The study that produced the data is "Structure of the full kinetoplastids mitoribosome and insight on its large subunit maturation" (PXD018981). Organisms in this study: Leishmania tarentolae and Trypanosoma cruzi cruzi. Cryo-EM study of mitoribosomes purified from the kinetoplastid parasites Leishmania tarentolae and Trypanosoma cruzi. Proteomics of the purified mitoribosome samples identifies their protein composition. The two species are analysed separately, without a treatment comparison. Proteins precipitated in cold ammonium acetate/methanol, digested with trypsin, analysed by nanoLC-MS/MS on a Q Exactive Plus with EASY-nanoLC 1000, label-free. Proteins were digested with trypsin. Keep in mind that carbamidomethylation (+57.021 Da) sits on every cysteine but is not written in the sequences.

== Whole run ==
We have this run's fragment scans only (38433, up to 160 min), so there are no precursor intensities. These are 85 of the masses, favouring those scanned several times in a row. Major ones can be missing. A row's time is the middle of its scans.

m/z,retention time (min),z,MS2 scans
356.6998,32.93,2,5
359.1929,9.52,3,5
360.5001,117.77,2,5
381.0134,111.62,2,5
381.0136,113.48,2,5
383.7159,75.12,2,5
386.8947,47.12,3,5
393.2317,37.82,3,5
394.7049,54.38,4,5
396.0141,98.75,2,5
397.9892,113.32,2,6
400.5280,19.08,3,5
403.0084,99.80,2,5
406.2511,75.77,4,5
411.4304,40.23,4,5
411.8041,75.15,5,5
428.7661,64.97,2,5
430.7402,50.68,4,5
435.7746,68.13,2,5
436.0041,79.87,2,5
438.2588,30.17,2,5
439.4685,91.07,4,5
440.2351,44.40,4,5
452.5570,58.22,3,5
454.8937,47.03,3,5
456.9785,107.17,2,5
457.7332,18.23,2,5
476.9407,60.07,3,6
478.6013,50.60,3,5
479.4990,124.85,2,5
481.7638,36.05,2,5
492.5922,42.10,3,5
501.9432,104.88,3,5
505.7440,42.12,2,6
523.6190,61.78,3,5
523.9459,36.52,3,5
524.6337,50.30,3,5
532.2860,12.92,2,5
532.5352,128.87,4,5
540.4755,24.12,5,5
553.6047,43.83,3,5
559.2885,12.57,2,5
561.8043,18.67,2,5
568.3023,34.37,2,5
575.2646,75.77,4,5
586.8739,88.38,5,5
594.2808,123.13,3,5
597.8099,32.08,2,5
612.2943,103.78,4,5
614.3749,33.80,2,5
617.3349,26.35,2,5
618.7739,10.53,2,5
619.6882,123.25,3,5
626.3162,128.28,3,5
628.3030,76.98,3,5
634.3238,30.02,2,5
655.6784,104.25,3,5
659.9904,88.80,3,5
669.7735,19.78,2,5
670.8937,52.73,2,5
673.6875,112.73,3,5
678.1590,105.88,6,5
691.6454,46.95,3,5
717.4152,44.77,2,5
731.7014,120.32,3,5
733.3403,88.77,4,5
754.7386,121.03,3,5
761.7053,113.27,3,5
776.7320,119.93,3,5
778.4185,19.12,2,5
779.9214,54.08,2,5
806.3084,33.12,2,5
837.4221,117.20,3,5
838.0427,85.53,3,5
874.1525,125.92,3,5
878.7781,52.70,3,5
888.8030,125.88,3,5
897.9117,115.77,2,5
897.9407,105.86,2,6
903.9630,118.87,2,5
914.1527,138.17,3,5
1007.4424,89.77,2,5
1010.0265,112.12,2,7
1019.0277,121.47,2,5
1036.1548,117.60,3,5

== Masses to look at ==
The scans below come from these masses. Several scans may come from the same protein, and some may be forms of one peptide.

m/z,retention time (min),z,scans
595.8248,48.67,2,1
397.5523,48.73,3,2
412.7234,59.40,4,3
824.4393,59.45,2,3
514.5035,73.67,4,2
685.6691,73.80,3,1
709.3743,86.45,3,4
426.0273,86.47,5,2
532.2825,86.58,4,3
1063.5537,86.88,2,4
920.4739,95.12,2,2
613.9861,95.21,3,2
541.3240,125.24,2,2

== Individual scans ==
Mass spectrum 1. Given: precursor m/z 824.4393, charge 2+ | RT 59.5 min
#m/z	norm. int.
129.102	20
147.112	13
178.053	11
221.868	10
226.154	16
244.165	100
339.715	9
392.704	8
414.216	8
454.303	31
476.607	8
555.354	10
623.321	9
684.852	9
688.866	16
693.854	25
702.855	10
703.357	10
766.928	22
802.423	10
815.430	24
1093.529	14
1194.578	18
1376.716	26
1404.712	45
Candidate: DSVRDYQTKTPLPK (prob. 0.90)
Matched peaks:
- 147.112: y(1)
- 244.165: y(2)
- 454.303: y(4)
- 555.354: y(5)
- 766.928: y(13)++
- 1093.529: b(9)
- 1194.578: b(10)
- 1404.712: b(12)
- 702.855: b(12)++
- 129.102: y(1)-H2O
- 226.154: y(2)-H2O
- 693.854: b(12)-H2O++
- 1376.716: a(12)
- 815.430: precursor-H2O++
- 703.357: b(12)++ isotope

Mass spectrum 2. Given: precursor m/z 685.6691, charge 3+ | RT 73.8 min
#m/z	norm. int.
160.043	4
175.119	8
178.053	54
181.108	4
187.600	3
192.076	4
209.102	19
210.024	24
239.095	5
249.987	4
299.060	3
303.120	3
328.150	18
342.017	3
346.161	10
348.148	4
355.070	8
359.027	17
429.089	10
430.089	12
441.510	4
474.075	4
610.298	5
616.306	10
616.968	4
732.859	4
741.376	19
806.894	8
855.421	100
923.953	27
Candidate: AHHPMPQFNRPEVAMHR (prob. 0.90)
Matched peaks:
- 175.119: y(1)
- 741.376: y(12)++
- 855.421: y(14)++
- 923.953: y(15)++
- 616.306: y(15)+++
- 209.102: b(2)
- 346.161: b(3)
- 806.894: b(14)++
- 732.859: y(12)-NH3++
- 328.150: b(3)-H2O
- 181.108: a(2)

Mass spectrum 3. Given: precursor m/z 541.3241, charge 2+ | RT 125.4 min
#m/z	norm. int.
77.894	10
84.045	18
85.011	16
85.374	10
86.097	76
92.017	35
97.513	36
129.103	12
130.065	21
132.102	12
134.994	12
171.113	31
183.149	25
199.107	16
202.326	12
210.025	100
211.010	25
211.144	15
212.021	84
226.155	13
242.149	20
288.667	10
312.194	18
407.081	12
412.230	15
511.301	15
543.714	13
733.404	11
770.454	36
Candidate: TPLPKWVQL (prob. 0.90)
Matched peaks:
- 132.102: y(1)
- 770.454: y(6)
- 199.107: b(2)
- 312.194: b(3)
- 242.149: y(2)-H2O
- 171.113: a(2)
- 511.301: int(PKWV)
- 84.045: imm. Q-NH3
- 86.097: imm. L/I

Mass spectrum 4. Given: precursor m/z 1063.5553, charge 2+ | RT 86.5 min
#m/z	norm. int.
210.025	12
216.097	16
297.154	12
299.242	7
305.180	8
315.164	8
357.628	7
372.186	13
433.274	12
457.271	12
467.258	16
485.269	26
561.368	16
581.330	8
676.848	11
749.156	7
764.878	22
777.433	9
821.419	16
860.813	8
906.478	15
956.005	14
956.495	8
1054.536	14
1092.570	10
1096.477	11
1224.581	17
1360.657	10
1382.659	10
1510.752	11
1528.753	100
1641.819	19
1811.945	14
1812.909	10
Candidate: NTVGLLPAHMWETDKKTGK (prob. 0.99)
Matched peaks:
- 305.180: y(3)
- 433.274: y(4)
- 561.368: y(5)
- 777.433: y(7)
- 906.478: y(8)
- 1092.570: y(9)
- 1360.657: y(11)
- 1528.753: y(13)
- 764.878: y(13)++
- 1641.819: y(14)
- 821.419: y(14)++
- 1811.945: y(16)
- 956.005: y(17)++
- 216.097: b(2)
- 315.164: b(3)
- 372.186: b(4)
- 485.269: b(5)
- 1510.752: y(13)-H2O
- 297.154: b(3)-H2O
- 467.258: b(5)-H2O
- 581.330: b(6)-NH3
- 457.271: a(5)
- 1054.536: precursor-H2O++

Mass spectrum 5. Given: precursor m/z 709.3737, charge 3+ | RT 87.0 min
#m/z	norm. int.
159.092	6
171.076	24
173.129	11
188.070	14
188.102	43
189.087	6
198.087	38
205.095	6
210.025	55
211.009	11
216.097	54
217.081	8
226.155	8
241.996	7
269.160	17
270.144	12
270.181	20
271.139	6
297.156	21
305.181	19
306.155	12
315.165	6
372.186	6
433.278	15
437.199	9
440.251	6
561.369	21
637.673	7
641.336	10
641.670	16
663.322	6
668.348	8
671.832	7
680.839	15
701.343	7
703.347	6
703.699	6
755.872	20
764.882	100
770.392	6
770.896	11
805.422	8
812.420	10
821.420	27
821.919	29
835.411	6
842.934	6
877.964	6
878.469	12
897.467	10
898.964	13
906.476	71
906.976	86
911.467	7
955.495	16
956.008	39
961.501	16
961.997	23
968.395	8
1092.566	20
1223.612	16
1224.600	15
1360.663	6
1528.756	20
The same neutral mass as scan 4, in a different charge state and at about the same time. The peaks in common include scan 4's y(5), y(8), y(9), y(11), y(13), y(13)++, y(14)++ and y(17)++.
Candidate: NTVGLLPAHMWETDKKTGK (prob. 0.99)
Matched peaks:
- 305.181: y(3)
- 433.278: y(4)
- 561.369: y(5)
- 906.476: y(8)
- 1092.566: y(9)
- 1223.612: y(10)
- 1360.663: y(11)
- 680.839: y(11)++
- 1528.756: y(13)
- 764.882: y(13)++
- 821.420: y(14)++
- 877.964: y(15)++
- 956.008: y(17)++
- 637.673: y(17)+++
- 216.097: b(2)
- 315.165: b(3)
- 372.186: b(4)
- 911.467: b(16)++
- 961.997: b(17)++
- 671.832: y(11)-H2O++
- 755.872: y(13)-H2O++
- 812.420: y(14)-H2O++
- 897.467: y(16)-H2O++
- 198.087: b(2)-H2O
- 297.156: b(3)-H2O
- 188.102: a(2)
- 703.699: precursor-NH3+++
- 189.087: int(TD-CO)
- 217.081: int(TD)
- 270.181: int(VGL)
- 306.155: int(PAH)
- 437.199: int(PAHM)
- 159.092: imm. W
- 821.919: y(14)++ isotope
- 878.469: y(15)++ isotope

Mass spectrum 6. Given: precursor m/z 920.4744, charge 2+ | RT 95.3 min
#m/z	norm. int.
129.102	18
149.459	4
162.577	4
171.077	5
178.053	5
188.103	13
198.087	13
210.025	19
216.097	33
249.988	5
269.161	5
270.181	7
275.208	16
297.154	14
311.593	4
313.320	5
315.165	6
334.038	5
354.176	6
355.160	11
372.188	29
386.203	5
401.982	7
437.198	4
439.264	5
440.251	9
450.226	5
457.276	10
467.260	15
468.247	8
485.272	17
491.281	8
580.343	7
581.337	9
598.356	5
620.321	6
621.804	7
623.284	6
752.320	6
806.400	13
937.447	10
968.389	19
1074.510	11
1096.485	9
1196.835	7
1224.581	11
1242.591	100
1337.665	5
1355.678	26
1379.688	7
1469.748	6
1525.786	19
Compared with scan 4, the neutral mass is about 286.16 Da lighter. Shared peaks include scan 4's b(2), b(3), b(4) and b(5). Moved by the same mass: that scan's y(5) to 275.208 (y(2) here), y(7) to 491.281 (y(4) here), y(8) to 620.321 (y(5) here), y(9) to 806.400 (y(6) here), y(11) to 1074.510 (y(8) here).
Candidate: NTVGLLPAHMWETDKK (prob. 0.99)
Matched peaks:
- 275.208: y(2)
- 491.281: y(4)
- 620.321: y(5)
- 806.400: y(6)
- 937.447: y(7)
- 1074.510: y(8)
- 1242.591: y(10)
- 621.804: y(10)++
- 1355.678: y(11)
- 1525.786: y(13)
- 216.097: b(2)
- 315.165: b(3)
- 372.188: b(4)
- 485.272: b(5)
- 598.356: b(6)
- 129.102: y(1)-H2O
- 1224.581: y(10)-H2O
- 1337.665: y(11)-H2O
- 198.087: b(2)-H2O
- 297.154: b(3)-H2O
- 354.176: b(4)-H2O
- 355.160: b(4)-NH3
- 467.260: b(5)-H2O
- 468.247: b(5)-NH3
- 580.343: b(6)-H2O
- 581.337: b(6)-NH3
- 188.103: a(2)
- 457.276: a(5)
- 270.181: int(VGL)
- 437.198: int(PAHM)
- 752.320: int(PAHMWE)

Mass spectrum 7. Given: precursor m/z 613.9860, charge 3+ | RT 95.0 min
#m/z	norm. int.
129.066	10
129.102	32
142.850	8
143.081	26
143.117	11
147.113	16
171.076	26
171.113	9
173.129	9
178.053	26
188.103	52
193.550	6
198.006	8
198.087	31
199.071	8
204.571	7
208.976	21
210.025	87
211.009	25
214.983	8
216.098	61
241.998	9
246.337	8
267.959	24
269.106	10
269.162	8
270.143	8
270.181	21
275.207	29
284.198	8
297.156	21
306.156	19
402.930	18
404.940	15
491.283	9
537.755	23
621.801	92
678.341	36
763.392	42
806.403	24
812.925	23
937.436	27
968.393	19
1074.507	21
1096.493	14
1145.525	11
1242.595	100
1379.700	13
Same neutral mass as scan 6, at another charge and at about the same time. Recurring here: scan 6's b(2), y(2), y(4), y(6), y(7), y(8), y(10) and y(10)++.
Candidate: NTVGLLPAHMWETDKK (prob. 0.99)
Matched peaks:
- 147.113: y(1)
- 275.207: y(2)
- 491.283: y(4)
- 806.403: y(6)
- 937.436: y(7)
- 1074.507: y(8)
- 537.755: y(8)++
- 1145.525: y(9)
- 1242.595: y(10)
- 621.801: y(10)++
- 678.341: y(11)++
- 763.392: y(13)++
- 812.925: y(14)++
- 216.098: b(2)
- 129.102: y(1)-H2O
- 198.087: b(2)-H2O
- 199.071: b(2)-NH3
- 297.156: b(3)-H2O
- 188.103: a(2)
- 143.117: int(GL-CO)
- 171.113: int(GL)
- 269.106: int(HM)
- 270.181: int(VGL)
- 284.198: int(GLL)
- 306.156: int(PAH)

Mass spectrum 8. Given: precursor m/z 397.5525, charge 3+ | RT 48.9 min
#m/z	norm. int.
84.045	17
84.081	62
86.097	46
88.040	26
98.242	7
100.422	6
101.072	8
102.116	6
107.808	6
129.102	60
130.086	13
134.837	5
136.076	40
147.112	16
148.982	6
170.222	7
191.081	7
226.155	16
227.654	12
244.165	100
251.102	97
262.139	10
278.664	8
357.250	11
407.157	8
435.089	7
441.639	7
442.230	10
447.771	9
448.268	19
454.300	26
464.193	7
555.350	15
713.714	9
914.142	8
Against scan 1, the neutral mass is about 457.23 Da lighter. Recurring here: scan 1's y(1), y(2), y(4) and y(5).
Candidate: DYQTKTPLPK (prob. 0.99)
Matched peaks:
- 147.112: y(1)
- 244.165: y(2)
- 357.250: y(3)
- 454.300: y(4)
- 227.654: y(4)++
- 555.350: y(5)
- 407.157: b(3)
- 129.102: y(1)-H2O
- 130.086: y(1)-NH3
- 226.155: y(2)-H2O
- 447.771: y(8)-H2O++
- 448.268: y(8)-NH3++
- 88.040: a(1)
- 251.102: a(2)
- 84.045: imm. Q-NH3
- 84.081: imm. K-NH3
- 86.097: imm. L/I
- 101.072: imm. Q
- 136.076: imm. Y

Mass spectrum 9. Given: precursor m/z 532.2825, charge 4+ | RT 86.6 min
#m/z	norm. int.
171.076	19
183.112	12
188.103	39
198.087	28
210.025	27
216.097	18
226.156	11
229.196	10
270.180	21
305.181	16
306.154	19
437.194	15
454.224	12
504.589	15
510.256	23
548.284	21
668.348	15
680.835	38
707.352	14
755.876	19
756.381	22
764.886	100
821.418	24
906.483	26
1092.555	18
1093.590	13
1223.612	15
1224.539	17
The same neutral mass as scan 5, in a different charge state and at about the same time. Recurring here: scan 5's b(2), y(3), y(8), y(9), y(10), y(11)++, y(13)++ and y(14)++.
Candidate: NTVGLLPAHMWETDKKTGK (prob. 0.90)
Matched peaks:
- 305.181: y(3)
- 906.483: y(8)
- 1092.555: y(9)
- 1223.612: y(10)
- 680.835: y(11)++
- 454.224: y(11)+++
- 764.886: y(13)++
- 510.256: y(13)+++
- 821.418: y(14)++
- 216.097: b(2)
- 707.352: y(12)-H2O++
- 755.876: y(13)-H2O++
- 756.381: y(13)-NH3++
- 198.087: b(2)-H2O
- 188.103: a(2)
- 270.180: int(VGL)
- 306.154: int(PAH)
- 437.194: int(PAHM)

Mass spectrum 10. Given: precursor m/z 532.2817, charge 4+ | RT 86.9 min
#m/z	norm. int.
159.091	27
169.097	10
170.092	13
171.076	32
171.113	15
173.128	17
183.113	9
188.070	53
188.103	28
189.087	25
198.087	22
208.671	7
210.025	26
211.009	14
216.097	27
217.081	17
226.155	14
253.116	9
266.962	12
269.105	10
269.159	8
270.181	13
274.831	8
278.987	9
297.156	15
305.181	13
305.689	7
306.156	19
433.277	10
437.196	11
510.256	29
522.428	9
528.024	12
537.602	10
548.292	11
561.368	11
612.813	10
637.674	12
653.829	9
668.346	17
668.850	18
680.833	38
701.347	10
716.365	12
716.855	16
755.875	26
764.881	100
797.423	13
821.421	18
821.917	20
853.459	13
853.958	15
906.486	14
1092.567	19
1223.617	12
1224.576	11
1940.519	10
The same neutral mass as scan 5, at another charge and at about the same time. Recurring here: scan 5's y(5), y(8), y(9), y(10), y(11)++, y(13)++, y(14)++ and y(17)+++.
Candidate: NTVGLLPAHMWETDKKTGK (prob. 0.99)
Matched peaks:
- 305.181: y(3)
- 433.277: y(4)
- 561.368: y(5)
- 906.486: y(8)
- 1092.567: y(9)
- 1223.617: y(10)
- 680.833: y(11)++
- 764.881: y(13)++
- 510.256: y(13)+++
- 821.421: y(14)++
- 637.674: y(17)+++
- 216.097: b(2)
- 755.875: y(13)-H2O++
- 198.087: b(2)-H2O
- 297.156: b(3)-H2O
- 716.855: b(13)-H2O++
- 188.103: a(2)
- 528.024: precursor-NH3++++
- 169.097: int(PA)
- 171.113: int(GL)
- 189.087: int(TD-CO)
- 217.081: int(TD)
- 269.105: int(HM)
- 270.181: int(VGL)
- 306.156: int(PAH)
- 437.196: int(PAHM)
- 159.091: imm. W
- 821.917: y(14)++ isotope

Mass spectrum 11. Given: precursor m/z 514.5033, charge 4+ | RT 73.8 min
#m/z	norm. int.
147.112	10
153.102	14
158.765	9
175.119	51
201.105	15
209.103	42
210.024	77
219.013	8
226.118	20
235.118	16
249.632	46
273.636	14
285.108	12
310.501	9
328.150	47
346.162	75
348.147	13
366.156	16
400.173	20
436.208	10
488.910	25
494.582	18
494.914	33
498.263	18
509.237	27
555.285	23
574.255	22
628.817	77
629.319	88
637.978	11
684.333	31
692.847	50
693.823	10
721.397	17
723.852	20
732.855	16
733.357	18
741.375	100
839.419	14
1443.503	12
Same neutral mass as scan 2, in a different charge state and at about the same time. Recurring here: that scan's b(2), b(3), y(1) and y(12)++.
Candidate: AHHPMPQFNRPEVAMHR (prob. 0.99)
Matched peaks:
- 175.119: y(1)
- 839.419: y(7)
- 498.263: y(8)++
- 555.285: y(9)++
- 628.817: y(10)++
- 692.847: y(11)++
- 741.375: y(12)++
- 494.582: y(12)+++
- 209.103: b(2)
- 346.162: b(3)
- 574.255: b(5)
- 684.333: y(11)-NH3++
- 732.855: y(12)-NH3++
- 328.150: b(3)-H2O
- 226.118: int(PQ)
- 235.118: int(HP)
- 366.156: int(HPM)
- 629.319: y(10)++ isotope
- 733.357: y(12)-NH3++ isotope

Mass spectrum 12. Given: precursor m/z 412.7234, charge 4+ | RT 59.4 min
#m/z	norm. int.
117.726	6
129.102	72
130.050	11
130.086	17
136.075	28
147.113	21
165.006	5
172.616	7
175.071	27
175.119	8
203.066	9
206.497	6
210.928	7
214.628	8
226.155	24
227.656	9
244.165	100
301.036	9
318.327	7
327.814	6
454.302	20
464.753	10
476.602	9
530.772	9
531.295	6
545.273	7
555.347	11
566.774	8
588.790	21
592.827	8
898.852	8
The same neutral mass as scan 1, at another charge and at about the same time. Recurring here: scan 1's y(1), y(2), y(4) and y(5).
Candidate: DSVRDYQTKTPLPK (prob. 0.90)
Matched peaks:
- 147.113: y(1)
- 244.165: y(2)
- 454.302: y(4)
- 227.656: y(4)++
- 555.347: y(5)
- 203.066: b(2)
- 129.102: y(1)-H2O
- 130.086: y(1)-NH3
- 226.155: y(2)-H2O
- 588.790: b(10)-H2O++
- 175.071: a(2)
- 136.075: imm. Y

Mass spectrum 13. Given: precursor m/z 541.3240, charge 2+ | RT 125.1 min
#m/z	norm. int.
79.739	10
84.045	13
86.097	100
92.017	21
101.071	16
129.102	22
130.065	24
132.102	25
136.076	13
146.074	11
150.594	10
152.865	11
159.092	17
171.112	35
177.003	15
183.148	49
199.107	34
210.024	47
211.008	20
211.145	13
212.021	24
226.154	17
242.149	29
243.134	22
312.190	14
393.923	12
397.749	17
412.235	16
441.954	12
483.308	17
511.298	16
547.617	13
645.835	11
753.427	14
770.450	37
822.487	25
Same precursor as scan 3 and at about the same time. Shared peaks include scan 3's b(2), b(3), y(1) and y(6).
Candidate: TPLPKWVQL (prob. 0.98)
Matched peaks:
- 132.102: y(1)
- 770.450: y(6)
- 199.107: b(2)
- 312.190: b(3)
- 822.487: b(7)
- 242.149: y(2)-H2O
- 243.134: y(2)-NH3
- 753.427: y(6)-NH3
- 171.112: a(2)
- 183.148: int(PL-CO)
- 211.145: int(PL)
- 226.154: int(PK)
- 412.235: int(PKW)
- 511.298: int(PKWV)
- 84.045: imm. Q-NH3
- 86.097: imm. L/I
- 101.071: imm. Q
- 159.092: imm. W

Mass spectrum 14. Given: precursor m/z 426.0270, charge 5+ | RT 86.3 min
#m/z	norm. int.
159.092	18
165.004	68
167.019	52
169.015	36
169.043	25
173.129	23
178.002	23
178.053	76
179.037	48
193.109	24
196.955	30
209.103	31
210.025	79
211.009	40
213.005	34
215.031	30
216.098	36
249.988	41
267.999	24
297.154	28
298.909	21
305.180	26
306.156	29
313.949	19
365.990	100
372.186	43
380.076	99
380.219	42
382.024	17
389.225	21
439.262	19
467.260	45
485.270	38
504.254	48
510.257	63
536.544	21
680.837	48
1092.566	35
The same neutral mass as scan 5, at another charge. Shared peaks include that scan's b(2), b(4), y(3), y(9) and y(11)++.
Candidate: NTVGLLPAHMWETDKKTGK (prob. 0.90)
Matched peaks:
- 305.180: y(3)
- 389.225: y(7)++
- 1092.566: y(9)
- 680.837: y(11)++
- 510.257: y(13)+++
- 216.098: b(2)
- 372.186: b(4)
- 485.270: b(5)
- 380.219: y(7)-H2O++
- 297.154: b(3)-H2O
- 467.260: b(5)-H2O
- 306.156: int(PAH)
- 159.092: imm. W

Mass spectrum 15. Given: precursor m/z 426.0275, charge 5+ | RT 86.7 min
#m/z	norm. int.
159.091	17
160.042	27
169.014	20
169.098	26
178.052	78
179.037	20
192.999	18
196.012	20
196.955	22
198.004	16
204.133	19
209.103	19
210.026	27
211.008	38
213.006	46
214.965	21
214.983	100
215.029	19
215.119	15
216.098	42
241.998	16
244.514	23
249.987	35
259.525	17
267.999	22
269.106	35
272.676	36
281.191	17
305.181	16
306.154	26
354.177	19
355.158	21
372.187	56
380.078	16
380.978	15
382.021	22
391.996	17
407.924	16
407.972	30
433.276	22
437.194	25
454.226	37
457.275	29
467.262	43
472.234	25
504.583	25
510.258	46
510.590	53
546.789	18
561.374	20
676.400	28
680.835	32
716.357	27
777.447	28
The same neutral mass as scan 9, in a different charge state and at about the same time. The peaks in common include that scan's b(2), y(3), y(11)++, y(11)+++ and y(13)+++.
Candidate: NTVGLLPAHMWETDKKTGK (prob. 0.99)
Matched peaks:
- 204.133: y(2)
- 305.181: y(3)
- 433.276: y(4)
- 561.374: y(5)
- 281.191: y(5)++
- 676.400: y(6)
- 777.447: y(7)
- 546.789: y(9)++
- 680.835: y(11)++
- 454.226: y(11)+++
- 716.357: y(12)++
- 510.258: y(13)+++
- 216.098: b(2)
- 372.187: b(4)
- 272.676: y(5)-NH3++
- 354.177: b(4)-H2O
- 355.158: b(4)-NH3
- 467.262: b(5)-H2O
- 306.154: int(PAH)
- 437.194: int(PAHM)
- 159.091: imm. W
- 510.590: y(13)+++ isotope

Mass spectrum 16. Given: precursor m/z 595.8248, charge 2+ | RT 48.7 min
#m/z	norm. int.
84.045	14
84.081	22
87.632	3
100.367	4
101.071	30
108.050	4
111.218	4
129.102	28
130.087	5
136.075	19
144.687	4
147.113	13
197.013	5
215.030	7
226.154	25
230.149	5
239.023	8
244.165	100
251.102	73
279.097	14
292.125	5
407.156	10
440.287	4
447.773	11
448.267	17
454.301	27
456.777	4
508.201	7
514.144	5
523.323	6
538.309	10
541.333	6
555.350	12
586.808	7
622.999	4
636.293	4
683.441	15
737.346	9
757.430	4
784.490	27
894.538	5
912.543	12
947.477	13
Same neutral mass as scan 8, at another charge and at about the same time. Shared peaks include scan 8's b(3), y(1), y(2), y(4) and y(5).
Candidate: DYQTKTPLPK (prob. 0.99)
Matched peaks:
- 147.113: y(1)
- 244.165: y(2)
- 454.301: y(4)
- 555.350: y(5)
- 683.441: y(6)
- 784.490: y(7)
- 912.543: y(8)
- 456.777: y(8)++
- 538.309: y(9)++
- 279.097: b(2)
- 407.156: b(3)
- 508.201: b(4)
- 636.293: b(5)
- 737.346: b(6)
- 947.477: b(8)
- 129.102: y(1)-H2O
- 130.087: y(1)-NH3
- 226.154: y(2)-H2O
- 894.538: y(8)-H2O
- 447.773: y(8)-H2O++
- 448.267: y(8)-NH3++
- 251.102: a(2)
- 586.808: precursor-H2O++
- 230.149: int(TK)
- 440.287: int(KTPL)
- 84.045: imm. Q-NH3
- 84.081: imm. K-NH3
- 101.071: imm. Q
- 136.075: imm. Y

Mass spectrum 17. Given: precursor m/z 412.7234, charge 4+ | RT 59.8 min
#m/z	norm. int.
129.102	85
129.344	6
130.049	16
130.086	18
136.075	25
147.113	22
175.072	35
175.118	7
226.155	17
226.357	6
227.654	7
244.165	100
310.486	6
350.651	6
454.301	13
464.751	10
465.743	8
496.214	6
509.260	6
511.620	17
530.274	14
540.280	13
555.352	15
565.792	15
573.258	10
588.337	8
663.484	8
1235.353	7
Same precursor as scan 12 and at about the same time. Recurring here: that scan's y(1), y(2), y(4), y(4)++ and y(5).
Candidate: DSVRDYQTKTPLPK (prob. 0.90)
Matched peaks:
- 147.113: y(1)
- 244.165: y(2)
- 454.301: y(4)
- 227.654: y(4)++
- 555.352: y(5)
- 511.620: y(13)+++
- 573.258: b(5)
- 129.102: y(1)-H2O
- 130.086: y(1)-NH3
- 226.155: y(2)-H2O
- 175.072: a(2)
- 136.075: imm. Y

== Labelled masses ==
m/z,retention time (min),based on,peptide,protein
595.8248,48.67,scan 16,DYQTKTPLPK,Uncharacterized protein (A0A2V2W9E3)
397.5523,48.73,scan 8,DYQTKTPLPK,Uncharacterized protein (A0A2V2W9E3)
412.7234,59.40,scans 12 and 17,DSVRDYQTKTPLPK,Uncharacterized protein (A0A2V2W9E3)
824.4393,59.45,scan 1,DSVRDYQTKTPLPK,Uncharacterized protein (A0A2V2W9E3)
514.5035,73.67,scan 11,AHHPMPQFNRPEVAMHR,Uncharacterized protein (A0A2V2W9E3)
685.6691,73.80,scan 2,AHHPMPQFNRPEVAMHR,Uncharacterized protein (A0A2V2W9E3)
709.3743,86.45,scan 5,NTVGLLPAHMWETDKKTGK,Uncharacterized protein (A0A2V2W9E3)
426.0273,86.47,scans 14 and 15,NTVGLLPAHMWETDKKTGK,Uncharacterized protein (A0A2V2W9E3)
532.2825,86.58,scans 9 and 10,NTVGLLPAHMWETDKKTGK,Uncharacterized protein (A0A2V2W9E3)
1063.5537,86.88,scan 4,NTVGLLPAHMWETDKKTGK,Uncharacterized protein (A0A2V2W9E3)
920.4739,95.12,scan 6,NTVGLLPAHMWETDKK,Uncharacterized protein (A0A2V2W9E3)
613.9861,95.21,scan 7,NTVGLLPAHMWETDKK,Uncharacterized protein (A0A2V2W9E3)
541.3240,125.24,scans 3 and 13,TPLPKWVQL,Uncharacterized protein (A0A2V2W9E3)

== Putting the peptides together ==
- Scans 1, 2, 3, 4, 5, 6, 7, 8, 9, 10, 11, 12, 13, 14, 15, 16 and 17: 6 peptides of Uncharacterized protein (C3747_136g108, A0A2V2W9E3, Trypanosoma cruzi). These scans cover residues 1117-1152 and 1158-1175 of its 1175 residues.